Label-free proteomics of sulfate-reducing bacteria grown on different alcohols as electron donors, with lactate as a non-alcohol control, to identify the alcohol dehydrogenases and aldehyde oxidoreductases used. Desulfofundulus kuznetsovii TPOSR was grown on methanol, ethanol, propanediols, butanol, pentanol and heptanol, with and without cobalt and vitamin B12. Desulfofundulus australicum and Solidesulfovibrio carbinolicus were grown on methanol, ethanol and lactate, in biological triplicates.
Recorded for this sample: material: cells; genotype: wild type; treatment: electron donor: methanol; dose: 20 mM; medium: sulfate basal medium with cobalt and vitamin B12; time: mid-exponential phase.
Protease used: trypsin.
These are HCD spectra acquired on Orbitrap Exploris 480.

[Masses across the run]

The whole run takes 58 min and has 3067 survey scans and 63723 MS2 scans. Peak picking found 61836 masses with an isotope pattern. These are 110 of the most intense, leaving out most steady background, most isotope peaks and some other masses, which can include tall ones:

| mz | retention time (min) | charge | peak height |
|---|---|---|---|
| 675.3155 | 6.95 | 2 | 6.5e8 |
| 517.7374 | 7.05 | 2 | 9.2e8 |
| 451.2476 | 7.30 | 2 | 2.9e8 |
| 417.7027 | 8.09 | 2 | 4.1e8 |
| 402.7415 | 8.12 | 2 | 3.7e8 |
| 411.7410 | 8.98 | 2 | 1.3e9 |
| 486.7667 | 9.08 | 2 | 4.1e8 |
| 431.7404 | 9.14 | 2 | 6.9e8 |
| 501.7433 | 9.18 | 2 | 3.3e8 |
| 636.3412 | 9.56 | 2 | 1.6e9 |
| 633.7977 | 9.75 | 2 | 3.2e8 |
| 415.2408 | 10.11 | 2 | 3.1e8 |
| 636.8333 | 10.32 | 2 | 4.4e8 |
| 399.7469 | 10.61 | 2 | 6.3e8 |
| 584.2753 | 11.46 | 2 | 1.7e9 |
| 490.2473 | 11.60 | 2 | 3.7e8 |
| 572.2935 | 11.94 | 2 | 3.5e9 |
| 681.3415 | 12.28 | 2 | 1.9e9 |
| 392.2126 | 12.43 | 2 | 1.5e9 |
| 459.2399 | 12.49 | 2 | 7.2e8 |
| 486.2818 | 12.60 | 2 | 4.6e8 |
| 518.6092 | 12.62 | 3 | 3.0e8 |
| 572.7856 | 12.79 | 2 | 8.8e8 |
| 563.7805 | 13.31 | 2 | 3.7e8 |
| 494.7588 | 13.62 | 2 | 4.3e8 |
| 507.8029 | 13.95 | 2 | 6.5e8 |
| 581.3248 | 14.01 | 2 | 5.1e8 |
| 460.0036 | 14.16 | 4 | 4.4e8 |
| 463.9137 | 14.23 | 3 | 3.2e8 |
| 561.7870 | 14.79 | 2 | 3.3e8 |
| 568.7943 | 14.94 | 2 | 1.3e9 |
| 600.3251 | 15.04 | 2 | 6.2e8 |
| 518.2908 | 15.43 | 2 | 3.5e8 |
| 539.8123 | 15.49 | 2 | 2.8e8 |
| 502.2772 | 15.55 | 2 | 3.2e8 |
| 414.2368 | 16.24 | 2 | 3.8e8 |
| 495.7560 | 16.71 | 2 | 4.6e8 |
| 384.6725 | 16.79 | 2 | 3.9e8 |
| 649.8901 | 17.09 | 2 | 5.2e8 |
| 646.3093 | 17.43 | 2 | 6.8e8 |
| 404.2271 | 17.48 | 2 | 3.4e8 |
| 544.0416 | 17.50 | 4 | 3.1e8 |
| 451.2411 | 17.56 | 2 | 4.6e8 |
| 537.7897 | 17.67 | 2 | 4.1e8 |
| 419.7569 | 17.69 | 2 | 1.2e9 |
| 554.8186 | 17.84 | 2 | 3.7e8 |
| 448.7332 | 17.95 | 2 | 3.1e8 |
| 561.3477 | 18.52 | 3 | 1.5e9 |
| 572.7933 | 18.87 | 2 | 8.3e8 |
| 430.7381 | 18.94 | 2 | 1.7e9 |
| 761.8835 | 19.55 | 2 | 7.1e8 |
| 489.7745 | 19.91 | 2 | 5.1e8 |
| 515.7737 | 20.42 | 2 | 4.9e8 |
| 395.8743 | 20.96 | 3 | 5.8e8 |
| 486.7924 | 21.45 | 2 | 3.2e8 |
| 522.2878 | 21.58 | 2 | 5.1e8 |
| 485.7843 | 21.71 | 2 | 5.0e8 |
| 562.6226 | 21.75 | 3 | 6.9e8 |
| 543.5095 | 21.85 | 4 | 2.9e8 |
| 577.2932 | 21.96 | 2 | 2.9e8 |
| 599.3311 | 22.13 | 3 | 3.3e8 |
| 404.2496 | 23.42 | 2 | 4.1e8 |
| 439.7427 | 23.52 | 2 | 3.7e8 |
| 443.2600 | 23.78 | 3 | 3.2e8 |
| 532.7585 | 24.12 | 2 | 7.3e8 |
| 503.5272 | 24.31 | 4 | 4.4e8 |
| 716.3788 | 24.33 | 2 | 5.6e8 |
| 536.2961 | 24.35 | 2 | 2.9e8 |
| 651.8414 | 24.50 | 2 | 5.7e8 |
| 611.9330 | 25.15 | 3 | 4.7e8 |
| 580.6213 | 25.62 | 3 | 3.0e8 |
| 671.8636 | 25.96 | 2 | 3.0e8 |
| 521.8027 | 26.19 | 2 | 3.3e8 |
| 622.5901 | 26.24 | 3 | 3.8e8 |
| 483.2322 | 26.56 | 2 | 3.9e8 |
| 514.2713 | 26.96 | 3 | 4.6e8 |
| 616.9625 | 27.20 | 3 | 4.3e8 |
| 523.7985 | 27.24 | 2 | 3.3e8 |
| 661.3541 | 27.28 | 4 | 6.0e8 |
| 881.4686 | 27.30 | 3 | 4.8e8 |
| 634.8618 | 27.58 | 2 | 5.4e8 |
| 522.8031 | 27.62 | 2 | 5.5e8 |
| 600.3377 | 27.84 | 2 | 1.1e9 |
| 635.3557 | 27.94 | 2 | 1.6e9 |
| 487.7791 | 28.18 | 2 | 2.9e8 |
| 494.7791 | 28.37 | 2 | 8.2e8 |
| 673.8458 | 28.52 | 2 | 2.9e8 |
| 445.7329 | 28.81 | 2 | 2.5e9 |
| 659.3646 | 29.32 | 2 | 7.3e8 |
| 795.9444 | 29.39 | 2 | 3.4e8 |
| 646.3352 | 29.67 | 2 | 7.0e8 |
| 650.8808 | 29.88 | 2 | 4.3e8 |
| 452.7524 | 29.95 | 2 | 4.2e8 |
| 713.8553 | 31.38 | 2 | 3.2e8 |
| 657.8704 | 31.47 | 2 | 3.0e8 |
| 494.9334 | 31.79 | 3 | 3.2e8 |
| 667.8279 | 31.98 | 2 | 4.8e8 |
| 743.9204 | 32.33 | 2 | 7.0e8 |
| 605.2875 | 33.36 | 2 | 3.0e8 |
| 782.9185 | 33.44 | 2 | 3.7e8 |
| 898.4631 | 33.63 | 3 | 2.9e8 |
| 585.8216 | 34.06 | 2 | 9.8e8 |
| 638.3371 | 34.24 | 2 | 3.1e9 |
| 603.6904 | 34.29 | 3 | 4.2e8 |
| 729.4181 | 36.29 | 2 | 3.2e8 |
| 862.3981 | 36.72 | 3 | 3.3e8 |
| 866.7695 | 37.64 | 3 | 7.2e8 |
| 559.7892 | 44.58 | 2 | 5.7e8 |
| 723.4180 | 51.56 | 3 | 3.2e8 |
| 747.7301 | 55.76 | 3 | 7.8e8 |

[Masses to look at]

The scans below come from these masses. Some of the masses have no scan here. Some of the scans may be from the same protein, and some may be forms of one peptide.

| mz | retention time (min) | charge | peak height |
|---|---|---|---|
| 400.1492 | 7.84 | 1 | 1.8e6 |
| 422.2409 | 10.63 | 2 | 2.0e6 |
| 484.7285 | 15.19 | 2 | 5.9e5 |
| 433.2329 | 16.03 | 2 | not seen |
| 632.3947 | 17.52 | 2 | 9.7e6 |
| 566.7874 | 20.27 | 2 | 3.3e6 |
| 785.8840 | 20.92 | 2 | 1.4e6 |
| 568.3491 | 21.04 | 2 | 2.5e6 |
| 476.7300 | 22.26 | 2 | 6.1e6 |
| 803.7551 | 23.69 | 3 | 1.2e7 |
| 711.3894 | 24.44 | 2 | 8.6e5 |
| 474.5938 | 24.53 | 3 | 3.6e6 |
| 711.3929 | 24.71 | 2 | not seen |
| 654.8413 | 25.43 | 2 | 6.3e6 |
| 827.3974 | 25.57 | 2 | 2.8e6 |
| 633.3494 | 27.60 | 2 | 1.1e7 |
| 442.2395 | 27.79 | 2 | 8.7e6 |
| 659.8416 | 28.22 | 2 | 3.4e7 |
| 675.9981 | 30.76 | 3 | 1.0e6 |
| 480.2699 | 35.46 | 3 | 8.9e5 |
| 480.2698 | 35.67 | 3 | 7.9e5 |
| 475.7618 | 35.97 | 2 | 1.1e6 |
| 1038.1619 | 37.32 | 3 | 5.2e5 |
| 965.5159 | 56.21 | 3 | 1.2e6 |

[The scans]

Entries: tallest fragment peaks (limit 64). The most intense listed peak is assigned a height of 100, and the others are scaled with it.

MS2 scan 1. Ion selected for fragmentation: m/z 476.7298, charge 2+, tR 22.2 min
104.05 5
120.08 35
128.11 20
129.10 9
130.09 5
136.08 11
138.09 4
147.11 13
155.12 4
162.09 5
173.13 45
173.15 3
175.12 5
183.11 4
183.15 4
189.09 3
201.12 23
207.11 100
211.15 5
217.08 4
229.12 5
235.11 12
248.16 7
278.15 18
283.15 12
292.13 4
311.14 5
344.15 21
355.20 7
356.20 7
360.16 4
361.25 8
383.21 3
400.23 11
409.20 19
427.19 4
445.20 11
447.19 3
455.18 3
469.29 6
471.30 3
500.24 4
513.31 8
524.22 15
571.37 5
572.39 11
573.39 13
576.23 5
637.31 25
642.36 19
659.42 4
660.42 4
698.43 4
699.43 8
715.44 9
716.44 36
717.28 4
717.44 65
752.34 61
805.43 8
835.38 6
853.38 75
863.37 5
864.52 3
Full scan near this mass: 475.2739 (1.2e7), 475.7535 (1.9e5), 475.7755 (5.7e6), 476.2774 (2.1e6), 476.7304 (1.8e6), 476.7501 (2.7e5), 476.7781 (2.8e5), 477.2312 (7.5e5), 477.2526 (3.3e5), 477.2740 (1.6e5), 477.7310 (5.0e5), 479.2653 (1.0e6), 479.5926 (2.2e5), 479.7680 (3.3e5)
What each peak is: 147.11 is y1 +K; 278.15 is y2 +M; 409.20 is y3 +M; 524.22 is y4 +D; 637.31 is y5 +L; 752.34 is y6 +D; 853.38 is y7 +T; 201.12 is b2 +VT; 129.10 is y1-18; 130.09 is y1-17; 835.38 is y7-18; 183.11 is b2-18; 173.13 is a2; 344.15 is int(DLD); 360.16 is int(LDM); 445.20 is int(TDLD); 104.05 is M immonium
Likeliest peptide: VTDLDMMK (confident)
From: L-lactate permease (C3Y92_09490, A0A4V0YQT7, Solidesulfovibrio carbinolicus)
Probable co-eluting peptide: FYEIPQR/2 at m/z 476.75, with 175.12 is y1; 311.14 is b2; 400.23 is y3; 513.31 is y4; 642.36 is y5; 805.43 is y6

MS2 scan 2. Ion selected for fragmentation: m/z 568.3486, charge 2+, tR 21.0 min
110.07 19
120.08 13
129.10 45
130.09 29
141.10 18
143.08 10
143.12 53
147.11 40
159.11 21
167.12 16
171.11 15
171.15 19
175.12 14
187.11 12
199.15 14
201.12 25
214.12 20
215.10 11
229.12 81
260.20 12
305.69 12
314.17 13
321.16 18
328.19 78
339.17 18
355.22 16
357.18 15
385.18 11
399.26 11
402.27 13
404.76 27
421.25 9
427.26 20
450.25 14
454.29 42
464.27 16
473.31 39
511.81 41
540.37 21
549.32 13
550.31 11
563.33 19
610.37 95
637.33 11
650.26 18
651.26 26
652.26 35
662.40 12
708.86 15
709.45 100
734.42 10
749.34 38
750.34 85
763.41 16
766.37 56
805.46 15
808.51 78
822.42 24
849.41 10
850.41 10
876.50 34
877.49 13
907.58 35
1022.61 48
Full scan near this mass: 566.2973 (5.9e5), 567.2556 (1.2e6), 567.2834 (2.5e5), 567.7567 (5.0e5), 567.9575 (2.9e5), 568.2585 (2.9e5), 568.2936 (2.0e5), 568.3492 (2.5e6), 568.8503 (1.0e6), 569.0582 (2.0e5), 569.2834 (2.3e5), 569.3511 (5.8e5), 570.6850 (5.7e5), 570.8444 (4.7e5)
What each peak is: 147.11 is y1 +K; 260.20 is y2 +L; 402.27 is y4 +AA; 473.31 is y5 +A; 610.37 is y6 +H; 305.69 is y6^2; 709.45 is y7 +V; 355.22 is y7^2; 808.51 is y8 +V; 404.76 is y8^2; 907.58 is y9 +V; 454.29 is y9^2; 1022.61 is y10 +D; 511.81 is y10^2; 229.12 is b2 +ID; 328.19 is b3 +V; 427.26 is b4 +V; 734.42 is b7 +VHA; 805.46 is b8 +A; 876.50 is b9 +A; 129.10 is y1-18; 130.09 is y1-17; 201.12 is a2; 399.26 is a4; 143.08 is int(AA); 171.15 is int(VV-28); 187.11 is int(DV-28); 199.15 is int(VV); 214.12 is int(AAA); 215.10 is int(DV); 314.17 is int(DVV); 110.07 is H immonium
Likeliest peptide: IDVVVHAAALK (confident)
From: UDP-N-acetylglucosamine 4,6-dehydratase (Inverting) (pseB, A0A4P6HQN5, Solidesulfovibrio carbinolicus)

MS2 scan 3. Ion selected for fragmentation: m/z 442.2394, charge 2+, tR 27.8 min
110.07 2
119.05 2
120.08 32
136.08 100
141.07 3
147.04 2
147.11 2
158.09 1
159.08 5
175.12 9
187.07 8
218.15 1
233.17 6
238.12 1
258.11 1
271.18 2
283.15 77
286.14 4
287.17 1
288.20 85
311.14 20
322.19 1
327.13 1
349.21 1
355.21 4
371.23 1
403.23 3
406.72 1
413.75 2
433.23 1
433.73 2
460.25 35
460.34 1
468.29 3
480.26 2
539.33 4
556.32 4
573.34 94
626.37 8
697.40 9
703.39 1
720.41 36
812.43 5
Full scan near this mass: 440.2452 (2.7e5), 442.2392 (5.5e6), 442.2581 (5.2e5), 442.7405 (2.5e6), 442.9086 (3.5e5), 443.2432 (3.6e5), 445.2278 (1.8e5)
What each peak is: 175.12 is y1 +R; 288.20 is y2 +I; 403.23 is y3 +D; 460.25 is y4 +G; 573.34 is y5 +I; 287.17 is y5^2; 720.41 is y6 +F; 311.14 is b2 +YF; 158.09 is y1-17; 271.18 is y2-17; 556.32 is y5-17; 283.15 is a2; 433.73 is parent-17^2; 286.14 is int(IGD); 120.08 is F immonium; 136.08 is Y immonium
Likeliest peptide: YFIGDIR (confident)
From: UDP-N-acetylglucosamine 4,6-dehydratase (Inverting) (pseB, A0A4P6HQN5, Solidesulfovibrio carbinolicus)

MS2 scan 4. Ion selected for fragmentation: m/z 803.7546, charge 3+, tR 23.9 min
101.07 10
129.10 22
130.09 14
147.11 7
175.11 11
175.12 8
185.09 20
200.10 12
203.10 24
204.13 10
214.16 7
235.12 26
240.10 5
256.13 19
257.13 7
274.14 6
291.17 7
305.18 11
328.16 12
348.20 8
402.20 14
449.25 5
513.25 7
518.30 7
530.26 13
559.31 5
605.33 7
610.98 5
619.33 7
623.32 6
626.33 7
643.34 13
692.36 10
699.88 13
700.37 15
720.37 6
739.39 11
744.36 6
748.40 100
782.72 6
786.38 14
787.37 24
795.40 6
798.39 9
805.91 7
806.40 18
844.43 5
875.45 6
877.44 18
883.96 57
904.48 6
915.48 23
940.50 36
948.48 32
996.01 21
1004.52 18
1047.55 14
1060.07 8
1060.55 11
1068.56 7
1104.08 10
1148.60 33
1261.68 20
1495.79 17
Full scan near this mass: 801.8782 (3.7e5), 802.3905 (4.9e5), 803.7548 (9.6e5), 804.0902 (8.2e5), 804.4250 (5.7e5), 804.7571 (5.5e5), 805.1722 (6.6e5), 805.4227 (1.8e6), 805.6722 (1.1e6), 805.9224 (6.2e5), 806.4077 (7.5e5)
What each peak is: 147.11 is y1 +K; 204.13 is y2 +G; 305.18 is y3 +T; 518.30 is y6 +GGV; 605.33 is y7 +S; 692.36 is y8 +S; 806.40 is y9 +N; 877.44 is y10 +A; 948.48 is y11 +A; 1047.55 is y12 +V; 1148.60 is y13 +T; 1261.68 is y14 +L; 699.88 is y15^2 +H; 1495.79 is y16 +P; 748.40 is y16^2; 805.91 is y17^2 +D; 883.96 is y19^2 +GV; 940.50 is y20^2 +I; 1004.52 is y21^2 +Q; 1068.56 is y22^2 +Q; 1104.08 is y23^2 +A; 203.10 is b2 +TT; 274.14 is b3 +A; 402.20 is b4 +Q; 530.26 is b5 +Q; 643.34 is b6 +I; 129.10 is y1-18; 130.09 is y1-17; 739.39 is y16-18^2; 875.45 is y19-17^2; 996.01 is y21-17^2; 185.09 is b2-18; 256.13 is b3-18; 175.11 is a2; 200.10 is int(AQ); 235.12 is int(PH); 257.13 is int(QQ); 328.16 is int(AQQ); 348.20 is int(PHL); 449.25 is int(PHLT); 101.07 is Q immonium; 700.37 is y15^2 M+1
Likeliest peptide: TTAQQIGVDPHLTVAANSSGGVTGK (confident)
From: L-lactate permease (C3Y92_09490, A0A4V0YQT7, Solidesulfovibrio carbinolicus)

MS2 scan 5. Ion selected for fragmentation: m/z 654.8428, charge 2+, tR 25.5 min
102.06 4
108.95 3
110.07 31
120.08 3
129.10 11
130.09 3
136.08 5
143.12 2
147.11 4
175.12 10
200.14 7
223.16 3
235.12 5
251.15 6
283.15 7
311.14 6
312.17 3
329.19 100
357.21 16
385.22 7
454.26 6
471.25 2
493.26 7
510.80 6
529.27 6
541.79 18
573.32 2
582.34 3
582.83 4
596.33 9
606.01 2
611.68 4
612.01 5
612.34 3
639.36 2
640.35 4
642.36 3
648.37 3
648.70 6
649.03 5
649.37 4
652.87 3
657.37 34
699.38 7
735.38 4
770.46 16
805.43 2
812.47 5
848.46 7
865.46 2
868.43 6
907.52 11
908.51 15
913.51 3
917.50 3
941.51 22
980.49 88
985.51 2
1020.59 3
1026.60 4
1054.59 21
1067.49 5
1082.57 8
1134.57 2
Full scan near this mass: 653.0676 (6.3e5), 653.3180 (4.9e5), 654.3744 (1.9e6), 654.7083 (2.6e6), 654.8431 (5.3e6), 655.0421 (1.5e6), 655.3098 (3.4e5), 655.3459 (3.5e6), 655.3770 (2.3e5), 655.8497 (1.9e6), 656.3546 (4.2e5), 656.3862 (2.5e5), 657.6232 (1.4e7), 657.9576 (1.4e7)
What each peak is: 175.12 is y1 +R; 329.19 is y3 +PG; 357.21 is y6^2 +IRD; 311.14 is b2 +YF; 865.46 is b7; 980.49 is b8 +D; 1134.57 is b10 +PG; 312.17 is y3-17; 868.43 is y8-17; 283.15 is a2; 385.22 is int(DIR); 120.08 is F immonium; 136.08 is Y immonium
Likeliest peptide: YFIGDIRDPGR (confident)
From: UDP-N-acetylglucosamine 4,6-dehydratase (Inverting) (pseB, A0A4P6HQN5, Solidesulfovibrio carbinolicus)
Probable co-eluting peptide: ASLRDGVLELHLPRQEK/3 at m/z 654.37, with 147.11 is y1; 657.37 is y5; 699.38 is b7; 770.46 is y6; 812.47 is b8; 907.52 is y7; 941.51 is b9; 1020.59 is y8; 1054.59 is b10

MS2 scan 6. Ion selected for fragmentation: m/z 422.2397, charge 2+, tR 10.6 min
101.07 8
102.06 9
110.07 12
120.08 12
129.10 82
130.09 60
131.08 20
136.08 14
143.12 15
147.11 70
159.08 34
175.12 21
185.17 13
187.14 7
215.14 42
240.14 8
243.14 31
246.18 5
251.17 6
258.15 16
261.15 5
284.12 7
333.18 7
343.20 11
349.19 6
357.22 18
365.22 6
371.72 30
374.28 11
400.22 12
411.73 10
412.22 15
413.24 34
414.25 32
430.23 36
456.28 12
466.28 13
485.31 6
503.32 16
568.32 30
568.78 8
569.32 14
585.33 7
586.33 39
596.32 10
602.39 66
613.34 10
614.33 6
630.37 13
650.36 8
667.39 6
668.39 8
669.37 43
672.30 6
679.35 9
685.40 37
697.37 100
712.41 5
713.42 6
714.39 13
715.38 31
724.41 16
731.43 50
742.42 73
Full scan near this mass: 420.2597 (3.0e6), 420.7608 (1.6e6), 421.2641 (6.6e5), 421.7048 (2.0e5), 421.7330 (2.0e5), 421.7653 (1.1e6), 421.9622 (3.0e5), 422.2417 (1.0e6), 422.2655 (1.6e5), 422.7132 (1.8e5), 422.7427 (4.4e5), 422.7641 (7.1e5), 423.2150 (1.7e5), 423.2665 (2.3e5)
What each peak is: 147.11 is y1 +K; 333.18 is y3 +GE; 430.23 is y4 +P; 586.33 is y5 +R; 685.40 is y6 +V; 343.20 is y6^2; 742.42 is y7 +G; 371.72 is y7^2; 159.08 is b2 +TG; 258.15 is b3 +V; 414.25 is b4 +R; 568.32 is b6 +PG; 697.37 is b7 +E; 349.19 is b7^2; 129.10 is y1-18; 130.09 is y1-17; 412.22 is y4-18; 667.39 is y6-18; 724.41 is y7-18; 240.14 is b3-18; 679.35 is b7-18; 131.08 is a2; 669.37 is a7; 413.24 is parent-18^2; 284.12 is int(PGE); 102.06 is E immonium
Likeliest peptide: TGVRPGEK (confident)
From: UDP-N-acetylglucosamine 4,6-dehydratase (Inverting) (pseB, A0A4P6HQN5, Solidesulfovibrio carbinolicus)

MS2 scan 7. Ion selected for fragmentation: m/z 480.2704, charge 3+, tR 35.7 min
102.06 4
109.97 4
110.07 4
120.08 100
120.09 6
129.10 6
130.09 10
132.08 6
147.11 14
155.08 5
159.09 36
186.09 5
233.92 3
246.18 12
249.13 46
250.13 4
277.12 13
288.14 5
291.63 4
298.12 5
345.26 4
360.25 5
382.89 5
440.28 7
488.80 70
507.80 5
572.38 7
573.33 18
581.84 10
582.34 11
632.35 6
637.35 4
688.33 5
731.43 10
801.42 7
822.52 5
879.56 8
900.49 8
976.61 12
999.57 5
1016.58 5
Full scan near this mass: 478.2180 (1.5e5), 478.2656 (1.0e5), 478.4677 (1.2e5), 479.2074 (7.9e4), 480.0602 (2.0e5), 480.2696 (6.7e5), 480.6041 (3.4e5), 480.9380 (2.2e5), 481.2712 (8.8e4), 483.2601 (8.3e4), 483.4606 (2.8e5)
What each peak is: 147.11 is y1 +K; 246.18 is y2 +V; 345.26 is y3 +V; 572.38 is y5 +NL; 822.52 is y7 +LH; 440.28 is y8^2 +G; 976.61 is y9 +P; 488.80 is y9^2; 581.84 is y10^2 +W; 277.12 is b2 +FE; 129.10 is y1-18; 130.09 is y1-17; 573.33 is y10-17^2; 249.13 is a2; 155.08 is int(PG); 632.35 is int(PGLHNL); 102.06 is E immonium; 110.07 is H immonium; 120.08 is F immonium; 159.09 is W immonium; 582.34 is y10^2 M+1
Likeliest peptide: FEWPGLHNLVVK (confident)
From: L-lactate permease (C3Y92_09490, A0A4V0YQT7, Solidesulfovibrio carbinolicus)

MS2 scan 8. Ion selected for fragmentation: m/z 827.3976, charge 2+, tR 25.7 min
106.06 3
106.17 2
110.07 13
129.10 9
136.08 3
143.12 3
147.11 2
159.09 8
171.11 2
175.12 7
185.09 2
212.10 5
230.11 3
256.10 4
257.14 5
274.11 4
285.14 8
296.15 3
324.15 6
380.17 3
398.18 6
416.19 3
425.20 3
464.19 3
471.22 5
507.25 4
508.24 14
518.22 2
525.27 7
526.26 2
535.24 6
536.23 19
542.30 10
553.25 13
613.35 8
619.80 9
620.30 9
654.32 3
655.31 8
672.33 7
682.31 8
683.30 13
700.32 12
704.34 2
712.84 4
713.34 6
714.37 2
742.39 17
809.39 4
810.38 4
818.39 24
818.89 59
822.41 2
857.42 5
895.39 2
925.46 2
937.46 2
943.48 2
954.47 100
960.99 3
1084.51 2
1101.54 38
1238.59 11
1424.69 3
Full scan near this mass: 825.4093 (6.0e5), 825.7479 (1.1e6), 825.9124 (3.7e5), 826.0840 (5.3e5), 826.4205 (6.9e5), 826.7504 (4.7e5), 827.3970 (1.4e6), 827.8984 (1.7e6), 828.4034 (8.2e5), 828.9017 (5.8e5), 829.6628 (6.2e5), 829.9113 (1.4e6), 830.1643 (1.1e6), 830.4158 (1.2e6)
What each peak is: 175.12 is y1 +R; 542.30 is y5; 613.35 is y6 +A; 742.39 is y7 +E; 857.42 is y8 +D; 954.47 is y9 +P; 1101.54 is y10 +F; 1238.59 is y11 +H; 619.80 is y11^2; 1424.69 is y12 +W; 712.84 is y12^2; 230.11 is b2 +QT; 416.19 is b3 +W; 553.25 is b4 +H; 700.32 is b5 +F; 1084.51 is y10-17; 704.34 is y12-17^2; 212.10 is b2-18; 398.18 is b3-18; 535.24 is b4-18; 536.23 is b4-17; 682.31 is b5-18; 683.30 is b5-17; 672.33 is a5; 818.39 is parent-18^2; 818.89 is parent-17^2; 257.14 is int(HF-28); 285.14 is int(HF); 324.15 is int(WH); 425.20 is int(TWH); 471.22 is int(WHF); 110.07 is H immonium; 159.09 is W immonium; 620.30 is y11^2 M+1; 713.34 is y12^2 M+1
Likeliest peptide: QTWHFPDEAPAAQR (confident)
From: L-lactate permease (C3Y92_09490, A0A4V0YQT7, Solidesulfovibrio carbinolicus)

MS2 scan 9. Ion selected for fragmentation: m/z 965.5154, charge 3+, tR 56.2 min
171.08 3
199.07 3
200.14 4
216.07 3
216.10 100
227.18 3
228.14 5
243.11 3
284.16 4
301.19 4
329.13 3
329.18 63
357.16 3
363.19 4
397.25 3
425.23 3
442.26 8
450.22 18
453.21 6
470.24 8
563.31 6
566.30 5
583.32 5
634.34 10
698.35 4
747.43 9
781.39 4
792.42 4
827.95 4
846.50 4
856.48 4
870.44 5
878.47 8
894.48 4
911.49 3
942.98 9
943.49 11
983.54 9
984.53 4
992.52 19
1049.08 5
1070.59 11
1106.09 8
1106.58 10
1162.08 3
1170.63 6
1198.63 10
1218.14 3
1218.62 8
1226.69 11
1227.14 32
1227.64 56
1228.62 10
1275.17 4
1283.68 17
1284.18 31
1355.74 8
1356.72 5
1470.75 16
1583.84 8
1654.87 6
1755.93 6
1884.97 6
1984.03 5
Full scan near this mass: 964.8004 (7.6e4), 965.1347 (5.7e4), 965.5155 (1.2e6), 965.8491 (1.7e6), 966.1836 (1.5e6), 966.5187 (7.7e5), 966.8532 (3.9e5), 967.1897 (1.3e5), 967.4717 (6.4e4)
What each peak is: 363.19 is y3 +TDK; 450.22 is y4 +S; 563.31 is y5 +L; 634.34 is y6 +A; 747.43 is y7 +L; 846.50 is y8 +V; 983.54 is y9 +H; 1070.59 is y10 +S; 1226.69 is y12 +GV; 1355.74 is y13 +E; 1470.75 is y14 +D; 1583.84 is y15 +I; 792.42 is y15^2; 1654.87 is y16 +A; 827.95 is y16^2; 1755.93 is y17 +T; 878.47 is y17^2; 1884.97 is y18 +E; 942.98 is y18^2; 1984.03 is y19 +V; 992.52 is y19^2; 1049.08 is y20^2 +I; 1106.09 is y21^2 +N; 1198.63 is y23^2 +GQ; 1227.14 is y24^2 +G; 1283.68 is y25^2 +L; 216.10 is b2 +TN; 329.18 is b3 +I; 442.26 is b4 +L; 911.49 is b9; 1218.14 is y24-18^2; 1218.62 is y24-17^2; 1275.17 is y25-17^2; 199.07 is b2-17; 781.39 is b8-17; 894.48 is b9-17; 301.19 is a3; 200.14 is int(NI-28); 227.18 is int(IL); 228.14 is int(NI); 243.11 is int(QN); 357.16 is int(GGQN); 943.49 is y18^2 M+1; 1227.64 is y24^2 M+1; 1284.18 is y25^2 M+1
Likeliest peptide: TNILGGQNIVETAIDEGVSHVLALSTDK (confident)
From: UDP-N-acetylglucosamine 4,6-dehydratase (Inverting) (pseB, A0A4P6HQN5, Solidesulfovibrio carbinolicus)

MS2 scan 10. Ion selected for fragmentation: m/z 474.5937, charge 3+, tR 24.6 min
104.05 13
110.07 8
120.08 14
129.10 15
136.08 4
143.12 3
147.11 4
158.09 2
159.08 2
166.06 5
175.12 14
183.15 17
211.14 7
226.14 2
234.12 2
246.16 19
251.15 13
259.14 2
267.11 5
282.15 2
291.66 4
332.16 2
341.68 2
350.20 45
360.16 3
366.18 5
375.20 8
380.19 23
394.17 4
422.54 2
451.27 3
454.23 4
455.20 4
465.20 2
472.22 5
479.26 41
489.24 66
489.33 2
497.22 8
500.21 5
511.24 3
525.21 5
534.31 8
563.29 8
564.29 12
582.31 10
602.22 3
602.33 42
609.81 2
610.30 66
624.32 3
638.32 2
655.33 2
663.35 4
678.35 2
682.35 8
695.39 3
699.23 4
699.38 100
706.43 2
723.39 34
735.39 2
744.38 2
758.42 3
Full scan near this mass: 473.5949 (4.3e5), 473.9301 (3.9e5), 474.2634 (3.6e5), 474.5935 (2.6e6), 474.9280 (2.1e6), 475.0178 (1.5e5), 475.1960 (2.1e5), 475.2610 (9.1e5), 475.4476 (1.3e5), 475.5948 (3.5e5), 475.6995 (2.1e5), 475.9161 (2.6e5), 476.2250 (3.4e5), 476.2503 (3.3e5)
What each peak is: 175.12 is y1 +R; 246.16 is y2 +A; 375.20 is y3 +E; 489.24 is y4 +N; 602.33 is y5 +L; 699.38 is y6 +P; 350.20 is y6^2; 251.15 is b2 +IH; 380.19 is b3 +E; 479.26 is b4 +V; 610.30 is b5 +M; 723.39 is b6 +I; 158.09 is y1-17; 472.22 is y4-17; 682.35 is y6-17; 341.68 is y6-17^2; 451.27 is a4; 582.31 is a5; 695.39 is a6; 183.15 is int(IP-28); 211.14 is int(IP); 267.11 is int(HE); 360.16 is int(EVM); 366.18 is int(HEV); 497.22 is int(HEVM); 104.05 is M immonium; 110.07 is H immonium
Likeliest peptide: IHEVMIPLNEAR (confident)
From: UDP-N-acetylglucosamine 4,6-dehydratase (Inverting) (pseB, A0A4P6HQN5, Solidesulfovibrio carbinolicus)

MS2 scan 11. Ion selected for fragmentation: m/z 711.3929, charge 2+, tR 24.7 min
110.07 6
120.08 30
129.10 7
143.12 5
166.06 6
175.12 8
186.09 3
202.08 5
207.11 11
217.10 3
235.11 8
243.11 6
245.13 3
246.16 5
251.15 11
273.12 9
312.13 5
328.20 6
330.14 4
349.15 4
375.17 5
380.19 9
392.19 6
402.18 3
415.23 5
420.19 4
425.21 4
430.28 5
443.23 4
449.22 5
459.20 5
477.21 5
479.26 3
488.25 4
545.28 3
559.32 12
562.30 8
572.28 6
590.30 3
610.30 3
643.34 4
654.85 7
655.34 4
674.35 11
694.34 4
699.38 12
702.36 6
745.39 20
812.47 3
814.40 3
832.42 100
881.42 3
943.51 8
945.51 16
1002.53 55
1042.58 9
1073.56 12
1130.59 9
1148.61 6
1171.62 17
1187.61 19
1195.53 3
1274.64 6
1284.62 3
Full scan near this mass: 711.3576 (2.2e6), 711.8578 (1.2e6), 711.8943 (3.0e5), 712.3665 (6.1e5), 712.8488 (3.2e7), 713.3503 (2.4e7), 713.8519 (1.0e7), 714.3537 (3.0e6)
The same neutral mass as scan 10, at another charge and at about the same time. The peaks in common include scan 10's b2, b3, b4, b5, y1, y2 and y6.
What each peak is: 175.12 is y1 +R; 246.16 is y2 +A; 699.38 is y6; 812.47 is y7 +I; 943.51 is y8 +M; 1042.58 is y9 +V; 1171.62 is y10 +E; 654.85 is y11^2 +H; 251.15 is b2 +IH; 380.19 is b3 +E; 479.26 is b4 +V; 610.30 is b5 +M; 110.07 is H immonium
Likeliest peptide: IHEVMIPLNEAR (probable)
From: UDP-N-acetylglucosamine 4,6-dehydratase (Inverting) (pseB, A0A4P6HQN5, Solidesulfovibrio carbinolicus)

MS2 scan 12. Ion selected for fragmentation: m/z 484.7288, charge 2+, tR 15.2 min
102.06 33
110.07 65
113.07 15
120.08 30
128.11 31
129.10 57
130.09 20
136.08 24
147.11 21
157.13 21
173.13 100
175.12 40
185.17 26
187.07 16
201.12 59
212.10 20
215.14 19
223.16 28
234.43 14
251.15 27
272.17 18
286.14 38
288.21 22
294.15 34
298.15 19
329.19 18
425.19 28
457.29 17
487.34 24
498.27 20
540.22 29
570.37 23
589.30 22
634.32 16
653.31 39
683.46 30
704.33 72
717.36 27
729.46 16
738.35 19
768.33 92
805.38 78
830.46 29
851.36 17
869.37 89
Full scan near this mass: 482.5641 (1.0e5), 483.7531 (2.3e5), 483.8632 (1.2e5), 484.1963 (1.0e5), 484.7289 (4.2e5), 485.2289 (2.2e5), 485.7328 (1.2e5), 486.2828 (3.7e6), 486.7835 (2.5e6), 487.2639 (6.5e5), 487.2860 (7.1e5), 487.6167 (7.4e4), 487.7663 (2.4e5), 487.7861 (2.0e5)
Compared with scan 1, the neutral mass is about 16.00 Da heavier. The peaks in common include that scan's b2 and y1. Moved by the same mass: that scan's y2 to 294.15, y3 to 425.19, y4 to 540.22, y5 to 653.31, y6 to 768.33.
What each peak is: 147.11 is y1 +K; 294.15 is y2 +M[Oxidation]; 425.19 is y3 +M; 540.22 is y4 +D; 653.31 is y5 +L; 768.33 is y6 +D; 869.37 is y7 +T; 201.12 is b2 +VT; 129.10 is y1-18; 130.09 is y1-17; 704.33 is y6-64; 805.38 is y7-64; 851.36 is y7-18; 298.15 is b3-18; 173.13 is a2
Likeliest peptide: VTDLDMM[Oxidation]K (probable); or VTDLDM[Oxidation]MK (unlikely)
The peaks do not settle the modification site.
From: L-lactate permease (C3Y92_09490, A0A4V0YQT7, Solidesulfovibrio carbinolicus)

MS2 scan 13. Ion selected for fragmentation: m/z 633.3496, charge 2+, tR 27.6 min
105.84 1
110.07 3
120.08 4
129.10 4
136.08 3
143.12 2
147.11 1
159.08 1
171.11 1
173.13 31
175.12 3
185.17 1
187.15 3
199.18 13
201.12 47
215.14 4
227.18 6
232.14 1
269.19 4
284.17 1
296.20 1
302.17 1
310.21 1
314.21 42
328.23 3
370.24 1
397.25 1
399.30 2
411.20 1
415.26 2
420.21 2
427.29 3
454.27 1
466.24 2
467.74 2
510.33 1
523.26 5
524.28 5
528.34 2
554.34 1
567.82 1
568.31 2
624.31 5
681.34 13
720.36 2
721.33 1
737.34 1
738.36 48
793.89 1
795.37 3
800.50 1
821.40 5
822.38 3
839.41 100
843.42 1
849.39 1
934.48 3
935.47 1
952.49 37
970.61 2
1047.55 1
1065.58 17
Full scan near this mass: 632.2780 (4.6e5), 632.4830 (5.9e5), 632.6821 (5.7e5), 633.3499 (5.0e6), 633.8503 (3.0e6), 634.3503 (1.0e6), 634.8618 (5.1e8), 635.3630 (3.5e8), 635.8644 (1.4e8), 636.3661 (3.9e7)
What each peak is: 175.12 is y1 +R; 232.14 is y2 +G; 466.24 is y4 +SF; 523.26 is y5 +G; 624.31 is y6 +T; 681.34 is y7 +G; 738.36 is y8 +G; 839.41 is y9 +T; 420.21 is y9^2; 952.49 is y10 +I; 1065.58 is y11 +L; 201.12 is b2 +SI; 314.21 is b3 +L; 427.29 is b4 +I; 528.34 is b5 +T; 721.33 is y8-17; 821.40 is y9-18; 822.38 is y9-17; 411.20 is y9-18^2; 934.48 is y10-18; 467.74 is y10-18^2; 296.20 is b3-18; 510.33 is b5-18; 173.13 is a2; 399.30 is a4; 159.08 is int(TG); 187.15 is int(IT-28); 199.18 is int(IL-28); 215.14 is int(IT); 227.18 is int(IL); 310.21 is int(LIT-18); 328.23 is int(LIT); 120.08 is F immonium
Likeliest peptide: SILITGGTGSFGR (confident)
From: UDP-N-acetylglucosamine 4,6-dehydratase (Inverting) (pseB, A0A4P6HQN5, Solidesulfovibrio carbinolicus)

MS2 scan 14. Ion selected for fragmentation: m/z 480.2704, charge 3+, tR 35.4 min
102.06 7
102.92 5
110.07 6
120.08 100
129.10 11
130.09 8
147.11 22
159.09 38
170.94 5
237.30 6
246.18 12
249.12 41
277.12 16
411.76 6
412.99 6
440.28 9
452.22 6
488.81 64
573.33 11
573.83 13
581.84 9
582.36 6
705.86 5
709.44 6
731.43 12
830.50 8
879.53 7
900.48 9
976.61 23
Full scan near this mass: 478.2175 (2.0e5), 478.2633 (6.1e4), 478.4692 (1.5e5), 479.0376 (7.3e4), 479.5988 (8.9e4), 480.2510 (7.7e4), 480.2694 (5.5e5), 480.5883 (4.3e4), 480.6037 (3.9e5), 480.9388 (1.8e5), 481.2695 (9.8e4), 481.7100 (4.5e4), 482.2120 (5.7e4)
The same precursor as scan 7 and at about the same time. Recurring here: scan 7's b2, y1, y2, y8^2, y9, y9^2 and y10^2.
What each peak is: 147.11 is y1 +K; 246.18 is y2 +V; 709.44 is y6; 411.76 is y7^2 +L; 879.53 is y8 +G; 440.28 is y8^2; 976.61 is y9 +P; 488.81 is y9^2; 581.84 is y10^2 +W; 277.12 is b2 +FE; 129.10 is y1-18; 130.09 is y1-17; 573.33 is y10-17^2; 249.12 is a2; 102.06 is E immonium; 110.07 is H immonium; 120.08 is F immonium; 159.09 is W immonium; 573.83 is y10-17^2 M+1
Likeliest peptide: FEWPGLHNLVVK (confident)
From: L-lactate permease (C3Y92_09490, A0A4V0YQT7, Solidesulfovibrio carbinolicus)

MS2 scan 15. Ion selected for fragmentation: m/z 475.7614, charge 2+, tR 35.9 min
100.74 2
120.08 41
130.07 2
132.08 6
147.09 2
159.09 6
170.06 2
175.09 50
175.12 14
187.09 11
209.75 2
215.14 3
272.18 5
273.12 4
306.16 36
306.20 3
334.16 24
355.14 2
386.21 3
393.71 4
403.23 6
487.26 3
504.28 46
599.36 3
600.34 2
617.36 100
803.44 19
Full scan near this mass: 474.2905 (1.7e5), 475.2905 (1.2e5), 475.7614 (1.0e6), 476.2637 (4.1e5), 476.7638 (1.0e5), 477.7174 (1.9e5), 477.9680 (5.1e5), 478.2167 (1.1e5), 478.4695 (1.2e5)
What each peak is: 175.12 is y1 +R; 403.23 is y3 +LD; 504.28 is y4 +T; 617.36 is y5 +I; 803.44 is y6 +W; 334.16 is b2 +FW; 273.12 is y2-17; 386.21 is y3-17; 487.26 is y4-17; 599.36 is y5-18; 600.34 is y5-17; 393.71 is y6-17^2; 306.16 is a2; 215.14 is int(IT); 120.08 is F immonium; 159.09 is W immonium
Likeliest peptide: FWITLDR (confident)
From: UDP-N-acetylglucosamine 4,6-dehydratase (Inverting) (pseB, A0A4P6HQN5, Solidesulfovibrio carbinolicus)

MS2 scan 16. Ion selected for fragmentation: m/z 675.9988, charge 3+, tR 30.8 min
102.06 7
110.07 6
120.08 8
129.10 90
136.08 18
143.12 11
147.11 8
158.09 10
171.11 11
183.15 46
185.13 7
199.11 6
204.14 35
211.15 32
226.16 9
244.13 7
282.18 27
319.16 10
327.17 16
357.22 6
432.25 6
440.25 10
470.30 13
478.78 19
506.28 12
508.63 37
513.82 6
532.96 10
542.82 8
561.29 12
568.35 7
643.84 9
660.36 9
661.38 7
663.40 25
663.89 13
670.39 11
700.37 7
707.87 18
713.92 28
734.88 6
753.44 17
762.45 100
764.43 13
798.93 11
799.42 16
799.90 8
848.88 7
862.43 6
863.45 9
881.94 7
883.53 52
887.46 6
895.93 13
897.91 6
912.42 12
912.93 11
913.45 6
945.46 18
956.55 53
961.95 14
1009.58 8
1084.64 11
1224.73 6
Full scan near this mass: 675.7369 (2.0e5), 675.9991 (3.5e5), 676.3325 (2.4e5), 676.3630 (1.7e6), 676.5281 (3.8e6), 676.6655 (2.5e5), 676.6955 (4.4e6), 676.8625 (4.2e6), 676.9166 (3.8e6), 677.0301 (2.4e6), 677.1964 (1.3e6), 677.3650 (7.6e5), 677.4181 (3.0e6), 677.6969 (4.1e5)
What each peak is: 506.28 is y4; 1009.58 is y8; 643.84 is y10^2 +NY; 912.42 is y14-17^2; 158.09 is a2; 102.06 is E immonium; 120.08 is F immonium; 136.08 is Y immonium
Likeliest peptide: NAYEFDNYYVIKPAYR (possible)
From: UDP-N-acetylglucosamine 4,6-dehydratase (Inverting) (pseB, A0A4P6HQN5, Solidesulfovibrio carbinolicus), if the peptide is right

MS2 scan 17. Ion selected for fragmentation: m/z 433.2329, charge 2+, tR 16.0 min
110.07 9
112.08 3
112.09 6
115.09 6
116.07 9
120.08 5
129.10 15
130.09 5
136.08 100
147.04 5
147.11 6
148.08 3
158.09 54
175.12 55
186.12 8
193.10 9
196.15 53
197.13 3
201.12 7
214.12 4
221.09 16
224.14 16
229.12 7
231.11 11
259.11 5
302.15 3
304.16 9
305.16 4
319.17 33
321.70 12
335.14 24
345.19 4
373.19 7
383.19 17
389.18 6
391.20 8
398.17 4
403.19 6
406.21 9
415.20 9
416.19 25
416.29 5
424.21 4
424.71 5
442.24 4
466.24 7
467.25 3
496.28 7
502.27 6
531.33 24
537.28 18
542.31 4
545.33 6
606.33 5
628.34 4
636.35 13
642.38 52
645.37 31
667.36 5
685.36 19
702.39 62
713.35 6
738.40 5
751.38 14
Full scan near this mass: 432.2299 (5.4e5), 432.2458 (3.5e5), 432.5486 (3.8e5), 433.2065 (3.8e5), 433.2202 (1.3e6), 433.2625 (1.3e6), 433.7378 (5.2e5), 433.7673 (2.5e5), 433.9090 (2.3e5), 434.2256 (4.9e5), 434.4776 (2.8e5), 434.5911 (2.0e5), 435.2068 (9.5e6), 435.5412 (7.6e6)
What each peak is: 175.12 is y1 +R; 319.17 is y3 +GS; 531.33 is y5 +VL; 645.37 is y6 +N; 702.39 is y7 +G; 221.09 is b2 +YG; 335.14 is b3 +N; 158.09 is y1-17; 302.15 is y3-17; 628.34 is y6-17; 685.36 is y7-17; 416.19 is b4-18; 193.10 is a2; 186.12 is int(NV-28); 214.12 is int(NV); 112.09 is R-17 immonium; 136.08 is Y immonium
Likeliest peptide: YGNVLGSR (confident)
From: UDP-N-acetylglucosamine 4,6-dehydratase (Inverting) (pseB, A0A4P6HQN5, Solidesulfovibrio carbinolicus)

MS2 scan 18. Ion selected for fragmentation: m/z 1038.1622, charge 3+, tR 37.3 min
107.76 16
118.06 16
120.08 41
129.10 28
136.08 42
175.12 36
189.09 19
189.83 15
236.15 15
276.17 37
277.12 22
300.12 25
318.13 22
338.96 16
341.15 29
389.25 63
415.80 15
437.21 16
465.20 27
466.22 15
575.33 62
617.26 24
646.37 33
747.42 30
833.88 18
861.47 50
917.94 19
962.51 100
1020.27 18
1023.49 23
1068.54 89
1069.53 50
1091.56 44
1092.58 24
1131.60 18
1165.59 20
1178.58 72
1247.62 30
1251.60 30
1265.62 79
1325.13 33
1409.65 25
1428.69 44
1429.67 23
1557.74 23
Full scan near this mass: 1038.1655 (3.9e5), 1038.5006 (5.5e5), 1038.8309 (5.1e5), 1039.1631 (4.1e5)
What each peak is: 175.12 is y1 +R; 276.17 is y2 +T; 389.25 is y3 +L; 575.33 is y4 +W; 646.37 is y5 +A; 747.42 is y6 +T; 861.47 is y7 +N; 962.51 is y8 +T; 1091.56 is y9 +E; 1178.58 is y10 +S; 1265.62 is y11 +S; 1428.69 is y12 +Y; 1557.74 is y13 +E; 189.09 is b2 +TS; 318.13 is b3 +E; 465.20 is b4 +F; 1068.54 is b10; 1165.59 is b11 +P; 1247.62 is y11-18; 300.12 is b3-18; 277.12 is int(EF); 341.15 is int(PEN); 617.26 is int(PENFE); 120.08 is F immonium; 136.08 is Y immonium
Likeliest peptide: TSEFFAGTKVPENFEYSSETNTAWLTR (confident)
From: UDP-N-acetylglucosamine 4,6-dehydratase (Inverting) (pseB, A0A4P6HQN5, Solidesulfovibrio carbinolicus)

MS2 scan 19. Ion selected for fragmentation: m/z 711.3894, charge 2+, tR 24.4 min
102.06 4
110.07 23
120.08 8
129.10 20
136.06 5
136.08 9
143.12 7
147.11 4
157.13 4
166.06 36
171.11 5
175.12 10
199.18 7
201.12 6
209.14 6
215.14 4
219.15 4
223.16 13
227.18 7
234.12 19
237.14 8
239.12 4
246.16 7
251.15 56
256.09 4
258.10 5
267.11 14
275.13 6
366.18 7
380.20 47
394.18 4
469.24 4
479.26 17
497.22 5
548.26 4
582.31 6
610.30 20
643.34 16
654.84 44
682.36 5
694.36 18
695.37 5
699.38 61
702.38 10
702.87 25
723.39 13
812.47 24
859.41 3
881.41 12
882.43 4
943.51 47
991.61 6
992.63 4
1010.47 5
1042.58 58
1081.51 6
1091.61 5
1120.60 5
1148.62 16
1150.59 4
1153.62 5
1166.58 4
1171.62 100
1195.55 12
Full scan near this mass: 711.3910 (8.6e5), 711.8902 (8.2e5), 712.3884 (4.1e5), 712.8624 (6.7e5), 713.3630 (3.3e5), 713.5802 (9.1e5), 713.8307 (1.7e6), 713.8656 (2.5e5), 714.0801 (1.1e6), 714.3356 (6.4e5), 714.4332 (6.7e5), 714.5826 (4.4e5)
The same neutral mass as scan 10, in a different charge state and at about the same time. Shared peaks include scan 10's b2, b3, b4, b5, b6, y1, y2 and y6.
What each peak is: 175.12 is y1 +R; 246.16 is y2 +A; 699.38 is y6; 812.47 is y7 +I; 943.51 is y8 +M; 1042.58 is y9 +V; 1171.62 is y10 +E; 654.84 is y11^2 +H; 251.15 is b2 +IH; 380.20 is b3 +E; 479.26 is b4 +V; 610.30 is b5 +M; 723.39 is b6 +I; 682.36 is y6-17; 223.16 is a2; 582.31 is a5; 702.38 is parent-18^2; 702.87 is parent-17^2; 239.12 is int(HE-28); 267.11 is int(HE); 497.22 is int(HEVM); 102.06 is E immonium; 110.07 is H immonium
Likeliest peptide: IHEVMIPLNEAR (confident)
From: UDP-N-acetylglucosamine 4,6-dehydratase (Inverting) (pseB, A0A4P6HQN5, Solidesulfovibrio carbinolicus)

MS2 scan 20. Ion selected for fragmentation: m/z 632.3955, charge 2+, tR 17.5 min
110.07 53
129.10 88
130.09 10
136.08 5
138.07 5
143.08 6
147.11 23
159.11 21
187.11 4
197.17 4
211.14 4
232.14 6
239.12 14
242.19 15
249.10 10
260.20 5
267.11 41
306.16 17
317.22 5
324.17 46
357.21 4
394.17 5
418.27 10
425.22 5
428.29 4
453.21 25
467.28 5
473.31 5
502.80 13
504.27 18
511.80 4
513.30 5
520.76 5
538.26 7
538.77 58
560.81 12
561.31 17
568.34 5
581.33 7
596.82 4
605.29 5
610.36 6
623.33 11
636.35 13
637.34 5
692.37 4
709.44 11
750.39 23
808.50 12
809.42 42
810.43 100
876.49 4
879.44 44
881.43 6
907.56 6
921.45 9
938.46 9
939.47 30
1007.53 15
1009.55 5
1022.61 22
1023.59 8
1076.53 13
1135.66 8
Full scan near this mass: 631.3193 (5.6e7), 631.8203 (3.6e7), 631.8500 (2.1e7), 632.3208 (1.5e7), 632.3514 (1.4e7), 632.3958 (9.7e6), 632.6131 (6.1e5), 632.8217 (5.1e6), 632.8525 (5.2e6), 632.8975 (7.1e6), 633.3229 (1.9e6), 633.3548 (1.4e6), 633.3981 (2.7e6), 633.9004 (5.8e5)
Against scan 2, the neutral mass is about 128.09 Da heavier. Shared peaks include that scan's y1, y2, y5, y6, y7, y8, y10 and y10^2. Moved by the same mass: scan 2's b2 to 357.21 (b3 here).
What each peak is: 147.11 is y1 +K; 260.20 is y2 +L; 473.31 is y5 +AAA; 610.36 is y6 +H; 709.44 is y7 +V; 808.50 is y8 +V; 907.56 is y9 +V; 1022.61 is y10 +D; 511.80 is y10^2; 1135.66 is y11 +I; 568.34 is y11^2; 242.19 is b2 +KI; 357.21 is b3 +D; 467.28 is b9^2; 502.80 is b10^2 +A; 129.10 is y1-18; 130.09 is y1-17; 110.07 is H immonium
Likeliest peptide: KIDVVVHAAALK (confident)
From: UDP-N-acetylglucosamine 4,6-dehydratase (Inverting) (pseB, A0A4P6HQN5, Solidesulfovibrio carbinolicus)
Probable co-eluting peptide: SVHEPMYTGLK/2 at m/z 631.32, with 187.11 is b2; 317.22 is y3; 324.17 is b3; 581.33 is y5; 809.42 is y7; 938.46 is y8

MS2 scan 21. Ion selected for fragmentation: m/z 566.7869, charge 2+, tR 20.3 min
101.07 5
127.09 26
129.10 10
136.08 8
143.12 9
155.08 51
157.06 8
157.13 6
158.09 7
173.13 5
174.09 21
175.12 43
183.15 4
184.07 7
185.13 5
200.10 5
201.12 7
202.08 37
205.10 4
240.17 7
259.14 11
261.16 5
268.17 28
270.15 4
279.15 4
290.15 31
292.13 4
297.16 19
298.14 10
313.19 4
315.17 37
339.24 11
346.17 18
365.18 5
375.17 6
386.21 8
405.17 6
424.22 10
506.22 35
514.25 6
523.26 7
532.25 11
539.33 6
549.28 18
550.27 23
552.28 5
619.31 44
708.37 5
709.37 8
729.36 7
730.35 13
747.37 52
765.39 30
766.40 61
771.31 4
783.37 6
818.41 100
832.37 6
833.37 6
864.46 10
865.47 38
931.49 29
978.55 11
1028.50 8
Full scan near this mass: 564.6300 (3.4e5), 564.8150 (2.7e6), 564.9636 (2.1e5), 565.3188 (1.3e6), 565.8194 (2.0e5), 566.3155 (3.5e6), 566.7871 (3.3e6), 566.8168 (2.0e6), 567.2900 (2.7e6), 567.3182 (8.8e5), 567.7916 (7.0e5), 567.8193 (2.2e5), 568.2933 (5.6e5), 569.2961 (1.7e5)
What each peak is: 175.12 is y1 +R; 290.15 is y2 +D; 405.17 is y3 +D; 506.22 is y4 +T; 619.31 is y5 +I; 747.37 is y6 +Q; 818.41 is y7 +A; 931.49 is y8 +L; 202.08 is b2 +NS; 315.17 is b3 +L; 386.21 is b4 +A; 158.09 is y1-17; 729.36 is y6-18; 730.35 is y6-17; 365.18 is y6-18^2; 184.07 is b2-18; 297.16 is b3-18; 298.14 is b3-17; 174.09 is a2; 157.13 is int(LA-28); 173.13 is int(SL-28); 185.13 is int(LA); 200.10 is int(AQ); 201.12 is int(SL); 313.19 is int(LAQ); 101.07 is Q immonium
Likeliest peptide: NSLAQITDDR (confident)
From: L-lactate permease (C3Y92_09490, A0A4V0YQT7, Solidesulfovibrio carbinolicus)
Probable co-eluting peptide: GPLVGGVQYGGK/2 at m/z 566.32, with 155.08 is b2; 261.16 is y3; 268.17 is b3; 424.22 is y4; 552.28 is y5; 708.37 is y7; 765.39 is y8; 864.46 is y9

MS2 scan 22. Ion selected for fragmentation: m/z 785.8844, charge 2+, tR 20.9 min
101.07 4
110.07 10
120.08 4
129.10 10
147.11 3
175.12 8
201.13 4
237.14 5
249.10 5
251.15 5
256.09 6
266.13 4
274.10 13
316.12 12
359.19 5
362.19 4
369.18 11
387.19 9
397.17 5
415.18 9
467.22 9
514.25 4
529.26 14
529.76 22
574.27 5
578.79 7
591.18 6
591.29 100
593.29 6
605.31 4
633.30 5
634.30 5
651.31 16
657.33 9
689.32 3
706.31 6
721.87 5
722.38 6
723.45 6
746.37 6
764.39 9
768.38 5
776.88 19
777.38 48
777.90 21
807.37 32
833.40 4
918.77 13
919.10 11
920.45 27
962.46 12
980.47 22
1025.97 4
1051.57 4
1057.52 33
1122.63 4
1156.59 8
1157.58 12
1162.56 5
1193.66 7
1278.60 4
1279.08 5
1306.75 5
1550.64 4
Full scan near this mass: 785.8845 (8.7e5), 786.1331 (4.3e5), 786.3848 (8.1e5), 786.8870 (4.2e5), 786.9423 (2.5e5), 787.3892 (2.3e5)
What each peak is: 175.12 is y1 +R; 591.29 is y5; 807.37 is y7 +TD; 920.45 is y8 +I; 1057.52 is y9 +H; 529.26 is y9^2; 1156.59 is y10 +V; 578.79 is y10^2; 316.12 is b3 +EEG; 415.18 is b4 +V; 514.25 is b5 +V; 651.31 is b6 +H; 764.39 is b7 +I; 980.47 is b9 +TD; 574.27 is y5-17; 397.17 is b4-18; 633.30 is b6-18; 962.46 is b9-18; 387.19 is a4; 776.88 is parent-18^2; 237.14 is int(VH); 251.15 is int(HI); 110.07 is H immonium
Likeliest peptide: EEGVVHITDPSMTR (confident)
From: UDP-N-acetylglucosamine 4,6-dehydratase (Inverting) (pseB, A0A4P6HQN5, Solidesulfovibrio carbinolicus)

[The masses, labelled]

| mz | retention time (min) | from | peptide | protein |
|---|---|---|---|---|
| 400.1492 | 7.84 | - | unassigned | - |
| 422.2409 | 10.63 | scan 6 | TGVRPGEK | pseB |
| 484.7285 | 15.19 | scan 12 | VTDLDMM[Oxidation]K (site uncertain) | L-lactate permease (A0A4V0YQT7) |
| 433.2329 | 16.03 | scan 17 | YGNVLGSR | pseB |
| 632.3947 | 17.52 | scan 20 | KIDVVVHAAALK | pseB |
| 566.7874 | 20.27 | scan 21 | NSLAQITDDR | L-lactate permease (A0A4V0YQT7) |
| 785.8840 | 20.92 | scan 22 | EEGVVHITDPSMTR | pseB |
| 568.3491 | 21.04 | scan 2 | IDVVVHAAALK | pseB |
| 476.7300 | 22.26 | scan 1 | VTDLDMMK | L-lactate permease (A0A4V0YQT7) |
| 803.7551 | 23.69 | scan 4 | TTAQQIGVDPHLTVAANSSGGVTGK | L-lactate permease (A0A4V0YQT7) |
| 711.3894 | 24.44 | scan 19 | IHEVMIPLNEAR | pseB |
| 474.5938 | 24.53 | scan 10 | IHEVMIPLNEAR | pseB |
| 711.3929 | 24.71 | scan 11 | IHEVMIPLNEAR | pseB |
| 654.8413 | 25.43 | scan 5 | YFIGDIRDPGR | pseB |
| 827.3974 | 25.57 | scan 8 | QTWHFPDEAPAAQR | L-lactate permease (A0A4V0YQT7) |
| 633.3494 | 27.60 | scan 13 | SILITGGTGSFGR | pseB |
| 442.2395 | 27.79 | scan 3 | YFIGDIR | pseB |
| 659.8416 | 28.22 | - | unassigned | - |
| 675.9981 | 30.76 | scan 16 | NAYEFDNYYVIKPAYR (uncertain) | pseB, if the peptide is right |
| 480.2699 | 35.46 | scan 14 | FEWPGLHNLVVK | L-lactate permease (A0A4V0YQT7) |
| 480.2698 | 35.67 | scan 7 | FEWPGLHNLVVK | L-lactate permease (A0A4V0YQT7) |
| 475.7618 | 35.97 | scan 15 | FWITLDR | pseB |
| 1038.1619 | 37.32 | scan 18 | TSEFFAGTKVPENFEYSSETNTAWLTR | pseB |
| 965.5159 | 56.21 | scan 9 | TNILGGQNIVETAIDEGVSHVLALSTDK | pseB |

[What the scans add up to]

- Scans 1, 4, 7, 8, 12, 14 and 21: 5 peptides of L-lactate permease (C3Y92_09490, A0A4V0YQT7, Solidesulfovibrio carbinolicus). These scans cover residues 104-113, 182-189, 272-285, 330-341 and 466-490 of its 544 residues.
- Scans 2, 3, 5, 6, 9, 10, 11, 13, 15, 17, 18, 19, 20 and 22: 12 peptides of UDP-N-acetylglucosamine 4,6-dehydratase (Inverting) (pseB, A0A4P6HQN5, Solidesulfovibrio carbinolicus). These scans cover residues 6-18, 60-70, 77-88, 103-130, 168-175, 187-207, 250-269 and 290-316 of its 326 residues. Scan 16 may belong here too.